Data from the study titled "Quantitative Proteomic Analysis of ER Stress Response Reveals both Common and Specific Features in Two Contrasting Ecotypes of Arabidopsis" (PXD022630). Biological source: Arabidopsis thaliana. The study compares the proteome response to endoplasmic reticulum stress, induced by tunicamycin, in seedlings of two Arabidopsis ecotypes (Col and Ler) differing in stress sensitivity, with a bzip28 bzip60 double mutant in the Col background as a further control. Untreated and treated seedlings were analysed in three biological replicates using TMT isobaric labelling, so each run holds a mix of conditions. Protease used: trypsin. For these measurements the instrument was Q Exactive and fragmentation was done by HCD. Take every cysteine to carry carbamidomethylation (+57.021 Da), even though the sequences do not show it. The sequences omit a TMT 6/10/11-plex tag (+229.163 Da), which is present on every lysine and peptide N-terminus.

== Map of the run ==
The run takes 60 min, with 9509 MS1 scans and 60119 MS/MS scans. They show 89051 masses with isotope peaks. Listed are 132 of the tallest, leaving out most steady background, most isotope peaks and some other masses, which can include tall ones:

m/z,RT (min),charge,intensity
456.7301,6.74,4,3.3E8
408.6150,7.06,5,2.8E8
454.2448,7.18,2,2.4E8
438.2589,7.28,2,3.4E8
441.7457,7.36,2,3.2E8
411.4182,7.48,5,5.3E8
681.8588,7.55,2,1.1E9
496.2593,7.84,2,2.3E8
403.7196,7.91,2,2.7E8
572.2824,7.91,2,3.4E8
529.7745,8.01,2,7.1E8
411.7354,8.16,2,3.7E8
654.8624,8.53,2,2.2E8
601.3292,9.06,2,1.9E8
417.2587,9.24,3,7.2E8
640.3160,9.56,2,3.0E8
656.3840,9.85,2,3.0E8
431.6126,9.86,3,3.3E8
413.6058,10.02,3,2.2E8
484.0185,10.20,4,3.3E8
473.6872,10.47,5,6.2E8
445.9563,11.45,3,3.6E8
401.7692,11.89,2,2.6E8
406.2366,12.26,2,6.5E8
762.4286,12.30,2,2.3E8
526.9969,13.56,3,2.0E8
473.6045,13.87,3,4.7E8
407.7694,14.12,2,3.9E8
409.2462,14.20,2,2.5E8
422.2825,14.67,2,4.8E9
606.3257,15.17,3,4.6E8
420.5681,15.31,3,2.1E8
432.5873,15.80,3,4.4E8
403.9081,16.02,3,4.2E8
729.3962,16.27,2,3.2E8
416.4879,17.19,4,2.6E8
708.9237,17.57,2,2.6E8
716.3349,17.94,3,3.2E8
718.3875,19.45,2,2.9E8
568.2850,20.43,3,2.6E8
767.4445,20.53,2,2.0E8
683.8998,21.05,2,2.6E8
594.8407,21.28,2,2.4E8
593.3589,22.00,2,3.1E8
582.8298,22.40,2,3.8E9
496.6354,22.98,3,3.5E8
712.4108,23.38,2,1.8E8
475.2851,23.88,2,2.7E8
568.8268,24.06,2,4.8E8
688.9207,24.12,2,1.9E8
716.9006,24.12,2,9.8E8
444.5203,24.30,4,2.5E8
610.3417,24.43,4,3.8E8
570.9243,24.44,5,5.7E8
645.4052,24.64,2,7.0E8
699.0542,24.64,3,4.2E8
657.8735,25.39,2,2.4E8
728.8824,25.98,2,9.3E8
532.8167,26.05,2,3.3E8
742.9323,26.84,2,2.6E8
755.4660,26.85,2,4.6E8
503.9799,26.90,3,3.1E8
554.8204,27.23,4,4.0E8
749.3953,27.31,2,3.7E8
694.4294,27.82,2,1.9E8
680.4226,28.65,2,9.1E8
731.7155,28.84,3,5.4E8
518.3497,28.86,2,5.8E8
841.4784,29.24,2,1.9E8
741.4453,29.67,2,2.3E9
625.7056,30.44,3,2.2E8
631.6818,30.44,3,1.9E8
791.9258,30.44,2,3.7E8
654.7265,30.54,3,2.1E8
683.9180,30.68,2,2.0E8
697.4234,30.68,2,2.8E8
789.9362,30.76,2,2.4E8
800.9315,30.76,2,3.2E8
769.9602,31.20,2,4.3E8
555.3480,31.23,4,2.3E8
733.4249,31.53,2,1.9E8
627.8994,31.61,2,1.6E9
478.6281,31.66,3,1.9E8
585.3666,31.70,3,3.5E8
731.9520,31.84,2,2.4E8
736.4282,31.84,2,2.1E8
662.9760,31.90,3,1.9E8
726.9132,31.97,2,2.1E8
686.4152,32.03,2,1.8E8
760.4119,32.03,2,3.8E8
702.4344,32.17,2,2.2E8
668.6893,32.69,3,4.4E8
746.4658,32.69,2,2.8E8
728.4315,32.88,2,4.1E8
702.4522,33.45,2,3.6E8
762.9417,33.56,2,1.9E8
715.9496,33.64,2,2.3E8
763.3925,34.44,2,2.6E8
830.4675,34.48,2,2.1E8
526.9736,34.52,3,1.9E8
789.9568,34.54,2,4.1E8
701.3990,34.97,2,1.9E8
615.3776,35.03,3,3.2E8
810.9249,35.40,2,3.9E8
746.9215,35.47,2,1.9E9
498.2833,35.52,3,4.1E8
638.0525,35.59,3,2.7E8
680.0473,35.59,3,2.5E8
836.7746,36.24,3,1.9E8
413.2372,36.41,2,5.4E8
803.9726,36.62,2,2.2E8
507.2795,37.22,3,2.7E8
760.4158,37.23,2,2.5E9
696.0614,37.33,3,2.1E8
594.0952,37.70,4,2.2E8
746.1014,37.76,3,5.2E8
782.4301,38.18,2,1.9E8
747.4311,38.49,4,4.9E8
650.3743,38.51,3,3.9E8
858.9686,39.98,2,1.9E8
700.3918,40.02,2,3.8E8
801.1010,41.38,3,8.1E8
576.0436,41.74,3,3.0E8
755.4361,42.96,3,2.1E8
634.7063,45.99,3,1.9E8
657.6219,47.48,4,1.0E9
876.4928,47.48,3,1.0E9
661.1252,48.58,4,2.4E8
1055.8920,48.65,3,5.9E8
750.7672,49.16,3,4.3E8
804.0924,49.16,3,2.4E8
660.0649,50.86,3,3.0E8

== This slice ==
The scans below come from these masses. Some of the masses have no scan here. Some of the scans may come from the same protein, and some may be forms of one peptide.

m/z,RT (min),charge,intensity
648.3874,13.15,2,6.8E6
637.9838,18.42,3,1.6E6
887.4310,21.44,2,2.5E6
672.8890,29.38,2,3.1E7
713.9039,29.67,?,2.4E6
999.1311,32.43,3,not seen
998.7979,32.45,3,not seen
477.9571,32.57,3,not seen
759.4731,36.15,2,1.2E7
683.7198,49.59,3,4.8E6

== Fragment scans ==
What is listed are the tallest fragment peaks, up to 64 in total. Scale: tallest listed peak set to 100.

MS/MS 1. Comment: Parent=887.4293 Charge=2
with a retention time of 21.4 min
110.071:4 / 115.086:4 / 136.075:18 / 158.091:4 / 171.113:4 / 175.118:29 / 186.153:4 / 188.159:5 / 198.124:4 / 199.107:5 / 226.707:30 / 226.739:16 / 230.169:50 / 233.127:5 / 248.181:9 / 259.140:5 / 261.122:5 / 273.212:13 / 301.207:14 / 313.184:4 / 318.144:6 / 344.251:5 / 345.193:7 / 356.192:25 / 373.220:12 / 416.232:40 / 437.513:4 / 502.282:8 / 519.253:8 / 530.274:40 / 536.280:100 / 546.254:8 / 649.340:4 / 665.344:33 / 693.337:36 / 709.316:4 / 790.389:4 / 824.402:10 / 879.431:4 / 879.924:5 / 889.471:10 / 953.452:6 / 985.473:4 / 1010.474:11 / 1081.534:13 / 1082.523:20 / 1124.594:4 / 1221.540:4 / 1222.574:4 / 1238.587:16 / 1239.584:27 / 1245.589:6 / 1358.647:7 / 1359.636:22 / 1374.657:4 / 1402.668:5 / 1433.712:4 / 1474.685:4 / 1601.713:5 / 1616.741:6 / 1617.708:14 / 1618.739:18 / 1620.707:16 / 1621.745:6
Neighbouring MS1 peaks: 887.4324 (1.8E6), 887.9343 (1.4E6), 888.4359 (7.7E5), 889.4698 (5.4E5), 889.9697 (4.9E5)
Ions assigned: y1 +R at 175.118; y3 +PT at 373.220; y4 +Y at 536.280; y9 at 1081.534; b1 +A at 301.207; b2 +D at 416.232; b3 +N at 530.274; b4 +Y at 693.337; b5 +P at 790.389; b6 +Y at 953.452; b7 +G at 1010.474; b9 +ID at 1238.587; y1-17 at 158.091; y2-17 at 259.140; y3-17 at 356.192; y4-17 at 519.253; a1 at 273.212; a3 at 502.282; a4 at 665.344; GI internal at 171.113; PT internal at 199.107; YP-28 internal at 233.127; YP internal at 261.122; PYG internal at 318.144; PYGID internal at 546.254; PYGIDY internal at 709.316; imm Y at 136.075; intact tag at 230.169
Match: ADNYPYGIDYPTR
Conf.: 0.99
From: GDSL esterase/lipase LTL1 (LTL1, Q9M8Y5)

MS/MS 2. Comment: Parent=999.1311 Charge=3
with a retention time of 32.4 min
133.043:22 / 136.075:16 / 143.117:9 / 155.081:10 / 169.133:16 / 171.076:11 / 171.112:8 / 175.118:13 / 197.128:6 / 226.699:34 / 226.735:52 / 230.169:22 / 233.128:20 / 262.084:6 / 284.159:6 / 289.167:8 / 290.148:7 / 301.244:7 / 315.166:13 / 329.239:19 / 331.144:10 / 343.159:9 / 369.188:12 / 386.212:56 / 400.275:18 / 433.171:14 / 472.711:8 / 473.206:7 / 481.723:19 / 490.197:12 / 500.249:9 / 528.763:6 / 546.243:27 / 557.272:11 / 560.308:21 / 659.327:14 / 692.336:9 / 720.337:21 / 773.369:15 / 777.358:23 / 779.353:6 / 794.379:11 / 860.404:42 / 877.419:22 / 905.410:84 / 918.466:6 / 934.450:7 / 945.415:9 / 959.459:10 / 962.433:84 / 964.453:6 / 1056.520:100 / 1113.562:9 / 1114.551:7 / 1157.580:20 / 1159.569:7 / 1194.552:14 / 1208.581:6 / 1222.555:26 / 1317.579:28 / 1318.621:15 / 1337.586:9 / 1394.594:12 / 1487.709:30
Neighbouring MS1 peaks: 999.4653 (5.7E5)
Ions assigned: y1 +R at 175.118; y2 +N at 289.167; y3 +P at 386.212; y4 +C at 546.243; y5 +L at 659.327; y6 +N at 773.369; y7 +S at 860.404; y8 +V at 959.459; y9 +P at 1056.520; y9^2+ at 528.763; y10 +T at 1157.580; y11 +C at 1317.579; y13 +GL at 1487.709; b1 +V at 329.239; b2 +A at 400.275; b3 +C at 560.308; b4 +C at 720.337; b5 +G at 777.358; b6 +Q at 905.410; b7 +G at 962.433; b9 +PY at 1222.555; b10 +N[+0.9840] at 1337.586; b11 +G at 1394.594; y3-17 at 369.188; b7-17 at 945.415; a1 at 301.244; a4 at 692.336; a6 at 877.419; a7 at 934.450; a9 at 1194.552; GI-28 internal at 143.117; GP internal at 155.081; PV-28 internal at 169.133; GI internal at 171.112; PV internal at 197.128; CT internal at 262.084; PVS internal at 284.159; SNL internal at 315.166; GLC internal at 331.144; N[+0.9840]GIG internal at 343.159; GPYN[+0.9840] internal at 433.171; imm C(cam) at 133.043; imm Y at 136.075; intact tag at 230.169
Match: VACCGQGPYN[+0.9840]GIGLCTPVSNLCPNR at M+1
Conf.: 0.90
From: GDSL esterase/lipase LTL1 (LTL1, Q9M8Y5)

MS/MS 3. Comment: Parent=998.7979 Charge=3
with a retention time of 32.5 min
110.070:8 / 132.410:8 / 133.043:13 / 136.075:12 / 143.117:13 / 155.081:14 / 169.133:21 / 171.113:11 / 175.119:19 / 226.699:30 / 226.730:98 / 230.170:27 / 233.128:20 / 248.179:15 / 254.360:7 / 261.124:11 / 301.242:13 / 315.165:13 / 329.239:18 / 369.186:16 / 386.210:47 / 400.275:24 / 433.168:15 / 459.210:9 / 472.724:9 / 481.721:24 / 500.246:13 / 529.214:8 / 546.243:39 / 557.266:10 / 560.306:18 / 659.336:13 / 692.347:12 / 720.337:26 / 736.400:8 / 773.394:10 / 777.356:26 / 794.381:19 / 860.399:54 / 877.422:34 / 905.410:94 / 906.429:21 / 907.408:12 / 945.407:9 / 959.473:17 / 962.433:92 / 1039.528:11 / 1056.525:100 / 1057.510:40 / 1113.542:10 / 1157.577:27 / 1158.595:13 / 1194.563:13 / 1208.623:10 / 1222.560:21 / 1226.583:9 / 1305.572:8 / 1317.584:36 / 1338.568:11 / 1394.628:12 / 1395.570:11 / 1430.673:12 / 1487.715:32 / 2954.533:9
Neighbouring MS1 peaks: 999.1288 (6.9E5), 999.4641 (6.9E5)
Ions assigned: y1 +R at 175.119; y3 +PN at 386.210; y4 +C at 546.243; y5 +L at 659.336; y6 +N at 773.394; y7 +S at 860.399; y8 +V at 959.473; y9 +P at 1056.525; y10 +T at 1157.577; y11 +C at 1317.584; y12 +L at 1430.673; y13 +G at 1487.715; b1 +V at 329.239; b2 +A at 400.275; b3 +C at 560.306; b4 +C at 720.337; b5 +G at 777.356; b6 +Q at 905.410; b7 +G at 962.433; b9 +PY at 1222.560; b11 +N[+0.9840]G at 1394.628; y3-17 at 369.186; y4-17 at 529.214; b7-17 at 945.407; a1 at 301.242; a4 at 692.347; a6 at 877.422; a9 at 1194.563; GI-28 internal at 143.117; GP internal at 155.081; GI internal at 171.113; PY-28 internal at 233.128; PY internal at 261.124; SNL internal at 315.165; GPYN[+0.9840] internal at 433.168; imm C(cam) at 133.043; imm Y at 136.075; intact tag at 230.170; y10 13C at 1158.595
Match: VACCGQGPYN[+0.9840]GIGLCTPVSNLCPNR
Conf.: 0.90
From: GDSL esterase/lipase LTL1 (LTL1, Q9M8Y5)

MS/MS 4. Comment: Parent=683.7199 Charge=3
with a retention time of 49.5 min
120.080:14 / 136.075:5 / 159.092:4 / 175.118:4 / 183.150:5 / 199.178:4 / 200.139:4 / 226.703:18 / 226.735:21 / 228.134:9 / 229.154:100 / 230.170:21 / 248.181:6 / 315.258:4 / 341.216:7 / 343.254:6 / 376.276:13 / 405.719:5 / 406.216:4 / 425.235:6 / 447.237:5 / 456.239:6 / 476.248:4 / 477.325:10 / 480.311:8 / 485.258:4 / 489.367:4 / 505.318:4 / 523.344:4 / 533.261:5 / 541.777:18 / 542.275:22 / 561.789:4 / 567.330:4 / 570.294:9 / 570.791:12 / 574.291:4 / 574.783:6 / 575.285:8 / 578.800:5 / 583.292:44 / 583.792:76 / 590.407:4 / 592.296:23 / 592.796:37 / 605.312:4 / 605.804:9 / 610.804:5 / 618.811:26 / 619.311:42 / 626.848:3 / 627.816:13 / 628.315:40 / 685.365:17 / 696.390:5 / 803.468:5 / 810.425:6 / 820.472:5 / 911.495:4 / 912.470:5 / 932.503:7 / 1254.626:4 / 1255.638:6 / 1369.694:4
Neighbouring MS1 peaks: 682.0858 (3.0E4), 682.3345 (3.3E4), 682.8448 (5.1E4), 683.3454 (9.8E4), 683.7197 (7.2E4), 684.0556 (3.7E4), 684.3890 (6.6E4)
Ions assigned: y2 +PL at 229.154; b1 +I at 343.254; b2 +H at 480.311; b4 +SE at 696.390; b5 +N at 810.425; b5^2+ at 405.719; b6 +T at 911.495; b6^2+ at 456.239; b8^2+ +GN at 541.777; b9^2+ +T at 592.296; b10 +A at 1254.626; b10^2+ at 627.816; b6-18^2+ at 447.237; b7-17^2+ at 476.248; b8-17^2+ at 533.261; b9-18^2+ at 583.292; b9-17^2+ at 583.792; b10-18^2+ at 618.811; b10-17^2+ at 619.311; a1 at 315.258; LN-28 internal at 200.139; LN internal at 228.134; ILN internal at 341.216; intact tag at 230.170; b5^2+ 13C at 406.216; b8^2+ 13C at 542.275; b10 13C at 1255.638
Match: IHSENTGNTAILNLLPL
Conf.: 0.99
From: Large ribosomal subunit protein uL10y (RPP0B, Q42112)

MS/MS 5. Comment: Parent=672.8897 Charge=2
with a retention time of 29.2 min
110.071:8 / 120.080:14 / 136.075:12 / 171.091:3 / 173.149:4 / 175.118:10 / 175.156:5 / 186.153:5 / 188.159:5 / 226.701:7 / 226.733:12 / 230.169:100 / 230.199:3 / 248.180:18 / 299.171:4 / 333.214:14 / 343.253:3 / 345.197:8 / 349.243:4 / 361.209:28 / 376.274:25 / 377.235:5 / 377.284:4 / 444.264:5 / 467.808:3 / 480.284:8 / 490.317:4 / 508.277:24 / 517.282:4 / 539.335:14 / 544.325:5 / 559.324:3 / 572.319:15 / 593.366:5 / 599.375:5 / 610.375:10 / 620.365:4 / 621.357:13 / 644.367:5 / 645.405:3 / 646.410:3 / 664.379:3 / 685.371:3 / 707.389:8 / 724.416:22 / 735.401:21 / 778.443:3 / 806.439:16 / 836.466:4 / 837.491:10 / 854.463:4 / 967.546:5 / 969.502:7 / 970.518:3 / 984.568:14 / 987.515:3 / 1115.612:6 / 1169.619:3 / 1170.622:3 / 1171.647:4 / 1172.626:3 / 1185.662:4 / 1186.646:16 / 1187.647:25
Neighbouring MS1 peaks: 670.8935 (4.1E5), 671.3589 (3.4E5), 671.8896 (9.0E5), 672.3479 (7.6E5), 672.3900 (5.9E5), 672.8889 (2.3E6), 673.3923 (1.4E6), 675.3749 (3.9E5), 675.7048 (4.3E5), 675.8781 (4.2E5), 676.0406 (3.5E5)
Ions assigned: y1 +K at 376.274; y2 +Y at 539.335; y3 +A at 610.375; y4 +N at 724.416; y6 +FI at 984.568; b1 +M at 361.209; b2 +F at 508.277; b3 +I at 621.357; b4 +N at 735.401; b5 +A at 806.439; b6 +Y at 969.502; y4-17 at 707.389; y6-17 at 967.546; a1 at 333.214; a2 at 480.284; a3 at 593.366; a5 at 778.443; p-17^2+ at 664.379; INA internal at 299.171; imm F at 120.080; imm Y at 136.075; intact tag at 230.169; y1 13C at 377.284; b6 13C at 970.518
Match: MFINAYK
Conf.: 0.65
Lower-ranked matches: MFLNAYK (confidence 0.35)
The sequence fits with Ile and with Leu.
From: Large ribosomal subunit protein uL10y (RPP0B, Q42112) (or a close relative)

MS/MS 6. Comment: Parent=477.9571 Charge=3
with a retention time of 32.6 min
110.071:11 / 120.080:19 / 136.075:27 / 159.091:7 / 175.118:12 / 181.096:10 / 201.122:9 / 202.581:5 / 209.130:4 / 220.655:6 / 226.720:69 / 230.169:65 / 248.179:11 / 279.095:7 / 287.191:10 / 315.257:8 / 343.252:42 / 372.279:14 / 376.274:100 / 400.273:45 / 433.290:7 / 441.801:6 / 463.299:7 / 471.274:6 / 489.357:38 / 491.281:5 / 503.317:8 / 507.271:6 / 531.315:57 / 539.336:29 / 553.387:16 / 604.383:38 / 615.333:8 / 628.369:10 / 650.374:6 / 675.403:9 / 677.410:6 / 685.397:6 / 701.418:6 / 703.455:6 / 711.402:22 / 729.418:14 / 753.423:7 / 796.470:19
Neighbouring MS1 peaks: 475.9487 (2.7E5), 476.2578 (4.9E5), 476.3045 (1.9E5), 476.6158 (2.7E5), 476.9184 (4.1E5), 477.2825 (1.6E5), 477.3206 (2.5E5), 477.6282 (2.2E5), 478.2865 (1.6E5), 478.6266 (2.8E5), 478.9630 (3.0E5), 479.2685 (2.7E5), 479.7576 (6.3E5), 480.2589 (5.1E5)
Ions assigned: y1 +K at 376.274; y2 +L at 489.357; y3 +D at 604.383; y4 +V at 703.455; b1 +G at 287.191; b2 +I at 400.273; b3 +M at 531.315; b4 +P at 628.369; b5 +T at 729.418; b5-18 at 711.402; a2 at 372.279; a3 at 503.317; a5 at 701.418; TV internal at 201.122; intact tag at 230.169
Match: GIMPTVDLK
Conf.: 0.99
From: Protein WVD2-like 5 (WDL5, Q94C48)

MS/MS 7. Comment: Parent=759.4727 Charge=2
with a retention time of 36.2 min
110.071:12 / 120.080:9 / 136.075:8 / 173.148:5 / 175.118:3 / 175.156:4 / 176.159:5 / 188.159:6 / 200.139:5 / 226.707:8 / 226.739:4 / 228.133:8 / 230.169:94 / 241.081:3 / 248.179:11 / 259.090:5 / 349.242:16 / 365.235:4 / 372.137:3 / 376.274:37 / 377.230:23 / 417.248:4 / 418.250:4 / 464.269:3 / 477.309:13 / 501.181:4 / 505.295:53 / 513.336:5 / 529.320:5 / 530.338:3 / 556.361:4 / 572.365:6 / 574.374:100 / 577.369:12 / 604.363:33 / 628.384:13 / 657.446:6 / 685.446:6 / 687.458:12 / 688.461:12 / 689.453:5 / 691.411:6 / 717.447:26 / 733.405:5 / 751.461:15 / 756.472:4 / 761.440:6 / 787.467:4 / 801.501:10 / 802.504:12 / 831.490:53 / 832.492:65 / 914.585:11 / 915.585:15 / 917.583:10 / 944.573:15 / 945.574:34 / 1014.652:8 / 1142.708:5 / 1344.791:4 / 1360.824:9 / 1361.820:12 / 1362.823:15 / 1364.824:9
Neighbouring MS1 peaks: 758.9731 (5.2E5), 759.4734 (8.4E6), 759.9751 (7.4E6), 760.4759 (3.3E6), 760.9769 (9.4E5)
Ions assigned: y1 +K at 376.274; y3 +PT at 574.374; y4 +I at 687.458; y5 +N at 801.501; y6 +L at 914.585; b2 +FQ at 505.295; b3 +V at 604.363; b4 +L at 717.447; b5 +N at 831.490; b6 +I at 944.573; y3-18 at 556.361; a1 at 349.242; a4 at 689.453; QV-28 internal at 200.139; QV internal at 228.133; imm F at 120.080; intact tag at 230.169
Match: FQVLNIPTK
Conf.: 0.99
From: Large ribosomal subunit protein uL10y (RPP0B, Q42112) (or a close relative)

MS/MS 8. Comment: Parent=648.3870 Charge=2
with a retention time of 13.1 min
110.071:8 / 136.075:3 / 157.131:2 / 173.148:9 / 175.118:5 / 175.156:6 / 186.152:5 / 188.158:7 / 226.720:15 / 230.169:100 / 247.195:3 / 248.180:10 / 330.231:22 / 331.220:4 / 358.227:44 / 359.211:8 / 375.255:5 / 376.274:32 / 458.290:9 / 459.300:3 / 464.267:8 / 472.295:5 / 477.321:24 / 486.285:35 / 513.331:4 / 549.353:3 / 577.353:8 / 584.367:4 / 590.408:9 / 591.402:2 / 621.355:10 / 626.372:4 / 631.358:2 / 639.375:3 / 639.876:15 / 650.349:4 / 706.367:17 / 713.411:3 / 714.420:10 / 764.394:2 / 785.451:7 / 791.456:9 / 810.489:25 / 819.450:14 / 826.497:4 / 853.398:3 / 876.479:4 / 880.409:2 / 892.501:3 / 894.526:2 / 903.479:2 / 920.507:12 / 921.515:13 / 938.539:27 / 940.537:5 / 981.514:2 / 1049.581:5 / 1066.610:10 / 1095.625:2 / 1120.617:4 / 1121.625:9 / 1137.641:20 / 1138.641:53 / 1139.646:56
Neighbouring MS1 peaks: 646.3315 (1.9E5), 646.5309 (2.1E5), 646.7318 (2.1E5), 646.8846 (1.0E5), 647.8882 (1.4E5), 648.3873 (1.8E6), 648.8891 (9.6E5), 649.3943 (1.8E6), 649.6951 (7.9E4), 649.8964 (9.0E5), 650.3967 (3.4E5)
Ions assigned: y1 +K at 376.274; y2 +T at 477.321; y3 +L at 590.408; y5 +YG at 810.489; y6 +Q at 938.539; b1 +Q at 358.227; b2 +Q at 486.285; b4 +YG at 706.367; b5 +L at 819.450; b6 +T at 920.507; y6-17 at 921.515; b6-17 at 903.479; a1 at 330.231; a2 at 458.290; a3 at 621.355; a5 at 791.456; a6 at 892.501; p-18^2+ at 639.375; p-17^2+ at 639.876; imm Y at 136.075; intact tag at 230.169; a2 13C at 459.300; y3 13C at 591.402
Match: QQYGLTK
Conf.: 0.99
From: Aluminum induced protein with YGL and LRDR motifs (At3g22850, Q9LIL3)

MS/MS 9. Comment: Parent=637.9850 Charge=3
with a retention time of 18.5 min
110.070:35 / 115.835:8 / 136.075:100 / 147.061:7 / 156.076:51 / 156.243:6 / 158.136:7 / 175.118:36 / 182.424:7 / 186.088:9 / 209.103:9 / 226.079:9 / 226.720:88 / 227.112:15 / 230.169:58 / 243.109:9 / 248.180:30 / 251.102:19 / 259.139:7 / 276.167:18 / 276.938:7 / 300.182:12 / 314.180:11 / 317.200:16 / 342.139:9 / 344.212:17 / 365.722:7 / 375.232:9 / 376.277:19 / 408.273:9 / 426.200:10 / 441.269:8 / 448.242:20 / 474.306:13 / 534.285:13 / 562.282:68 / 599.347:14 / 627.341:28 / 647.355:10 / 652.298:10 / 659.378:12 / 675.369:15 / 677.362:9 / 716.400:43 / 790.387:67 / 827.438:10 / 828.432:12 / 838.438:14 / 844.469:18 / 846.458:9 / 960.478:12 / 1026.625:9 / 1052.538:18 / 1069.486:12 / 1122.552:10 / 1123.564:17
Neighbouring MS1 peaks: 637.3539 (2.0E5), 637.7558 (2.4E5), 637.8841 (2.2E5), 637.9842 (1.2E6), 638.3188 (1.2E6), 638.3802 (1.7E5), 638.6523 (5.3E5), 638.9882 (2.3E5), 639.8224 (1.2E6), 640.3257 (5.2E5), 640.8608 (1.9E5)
Ions assigned: y1 +R at 175.118; y2 +T at 276.167; y3 +V at 375.232; y4 +V at 474.306; y6 +GQ at 659.378; y7 +G at 716.400; y8 +Q at 844.469; y10 +YD at 1122.552; b1 +S at 317.200; b2 +M at 448.242; b3 +N at 562.282; b4 +I at 675.369; b5 +D at 790.387; y2-17 at 259.139; y8-17 at 827.438; a3 at 534.285; QG internal at 186.088; QGG internal at 243.109; imm Y at 136.075; intact tag at 230.169
Match: SMNIDYDQGGQVVTR
Conf.: 0.99
From: Jacalin-type lectin domain-containing protein (AXX17_At1g46300, A0A178WK32)

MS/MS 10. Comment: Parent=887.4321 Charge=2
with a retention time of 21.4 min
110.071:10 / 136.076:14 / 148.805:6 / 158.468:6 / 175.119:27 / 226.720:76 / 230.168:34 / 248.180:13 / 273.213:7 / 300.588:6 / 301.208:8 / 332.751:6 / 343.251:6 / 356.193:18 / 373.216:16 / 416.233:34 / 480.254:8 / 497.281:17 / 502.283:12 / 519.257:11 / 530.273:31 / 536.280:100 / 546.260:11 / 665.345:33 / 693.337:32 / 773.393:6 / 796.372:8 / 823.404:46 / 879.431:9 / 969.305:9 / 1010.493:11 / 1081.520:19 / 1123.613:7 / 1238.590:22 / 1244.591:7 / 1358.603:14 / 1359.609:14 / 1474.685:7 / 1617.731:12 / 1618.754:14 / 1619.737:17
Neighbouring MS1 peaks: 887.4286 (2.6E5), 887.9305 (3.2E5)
Same precursor as scan 1 and at about the same time. The peaks in common include scan 1's b3, b4, b7, b9, y1, y3, y4 and y9.
Ions assigned: y1 +R at 175.119; y3 +PT at 373.216; y4 +Y at 536.280; y9 at 1081.520; y10 +Y at 1244.591; y11 +N at 1358.603; b1 +A at 301.208; b2 +D at 416.233; b3 +N at 530.273; b4 +Y at 693.337; b7 +PYG at 1010.493; b9 +ID at 1238.590; y3-17 at 356.193; y4-17 at 519.257; a1 at 273.213; a3 at 502.283; a4 at 665.345; PYGID internal at 546.260; imm Y at 136.076; intact tag at 230.168; y11 13C at 1359.609
Match: ADNYPYGIDYPTR
Conf.: 0.99
From: GDSL esterase/lipase LTL1 (LTL1, Q9M8Y5)

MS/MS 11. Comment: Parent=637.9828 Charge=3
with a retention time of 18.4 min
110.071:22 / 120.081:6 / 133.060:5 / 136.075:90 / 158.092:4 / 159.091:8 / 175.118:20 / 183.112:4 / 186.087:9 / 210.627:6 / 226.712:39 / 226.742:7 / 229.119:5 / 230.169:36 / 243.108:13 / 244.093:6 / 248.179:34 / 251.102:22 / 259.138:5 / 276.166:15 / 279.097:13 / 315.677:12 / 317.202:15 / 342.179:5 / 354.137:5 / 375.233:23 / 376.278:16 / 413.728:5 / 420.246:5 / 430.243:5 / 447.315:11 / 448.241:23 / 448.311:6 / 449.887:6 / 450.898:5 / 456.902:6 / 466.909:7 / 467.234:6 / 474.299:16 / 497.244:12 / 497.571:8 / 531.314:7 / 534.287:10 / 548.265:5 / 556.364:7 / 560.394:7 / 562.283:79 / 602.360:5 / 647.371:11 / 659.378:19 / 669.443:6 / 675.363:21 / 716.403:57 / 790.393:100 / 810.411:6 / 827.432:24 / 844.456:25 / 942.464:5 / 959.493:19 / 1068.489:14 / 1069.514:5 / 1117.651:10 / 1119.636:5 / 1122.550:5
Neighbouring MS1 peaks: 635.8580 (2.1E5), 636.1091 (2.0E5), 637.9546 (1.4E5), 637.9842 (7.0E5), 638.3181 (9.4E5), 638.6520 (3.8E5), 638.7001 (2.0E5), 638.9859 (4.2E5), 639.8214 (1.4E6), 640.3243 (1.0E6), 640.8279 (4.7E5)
Same precursor as scan 9 and at about the same time. The peaks in common include scan 9's y1, y2, y3, y4, y6, y7, y8 and y10.
Ions assigned: y1 +R at 175.118; y2 +T at 276.166; y3 +V at 375.233; y4 +V at 474.299; y5 +Q at 602.360; y6 +G at 659.378; y7 +G at 716.403; y8 +Q at 844.456; y9 +D at 959.493; y10 +Y at 1122.550; y12^3+ +ID at 450.898; b1 +S at 317.202; b2 +M at 448.241; b3 +N at 562.283; b4 +I at 675.363; b5 +D at 790.393; b7 +YD at 1068.489; y1-17 at 158.092; y2-17 at 259.138; y8-17 at 827.432; y8-18^2+ at 413.728; y9-17 at 942.464; a2 at 420.246; a3 at 534.287; a4 at 647.371; QG internal at 186.087; ID internal at 229.119; QGG internal at 243.108; DQ internal at 244.093; DY-28 internal at 251.102; DY internal at 279.097; GGQV internal at 342.179; imm Y at 136.075; intact tag at 230.169
Match: SMNIDYDQGGQVVTR
Conf.: 0.99
From: Jacalin-type lectin domain-containing protein (AXX17_At1g46300, A0A178WK32)

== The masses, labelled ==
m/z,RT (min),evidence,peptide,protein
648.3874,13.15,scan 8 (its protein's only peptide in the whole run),QQYGLTK,Aluminum induced protein with YGL and LRDR motifs (Q9LIL3) (rests on one peptide)
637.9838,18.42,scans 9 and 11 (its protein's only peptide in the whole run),SMNIDYDQGGQVVTR,Jacalin-type lectin domain-containing protein (A0A178WK32) (rests on one peptide)
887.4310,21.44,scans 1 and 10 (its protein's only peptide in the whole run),ADNYPYGIDYPTR,LTL1 (rests on one peptide)
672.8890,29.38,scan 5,MFINAYK (I or L uncertain),RPP0B (or a close relative)
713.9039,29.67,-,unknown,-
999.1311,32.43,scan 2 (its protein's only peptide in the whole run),VACCGQGPYN[+0.9840]GIGLCTPVSNLCPNR at M+1,LTL1 (rests on one peptide)
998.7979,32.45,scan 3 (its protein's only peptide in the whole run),VACCGQGPYN[+0.9840]GIGLCTPVSNLCPNR,LTL1 (rests on one peptide)
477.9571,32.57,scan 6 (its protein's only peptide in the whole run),GIMPTVDLK,WDL5 (rests on one peptide)
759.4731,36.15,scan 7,FQVLNIPTK,RPP0B (or a close relative)
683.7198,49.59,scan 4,IHSENTGNTAILNLLPL,RPP0B

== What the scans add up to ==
- Scans 1, 2, 3 and 10: 2 peptides of GDSL esterase/lipase LTL1 (LTL1, Q9M8Y5). These scans cover residues 52-64 and 295-319 of its 366 residues.
- Scans 4, 5 and 7: 3 peptides of Large ribosomal subunit protein uL10y (RPP0B, Q42112). These scans cover residues 67-83, 140-148 and 242-248 of its 320 residues. 2 of the peptides could also come from a close relative.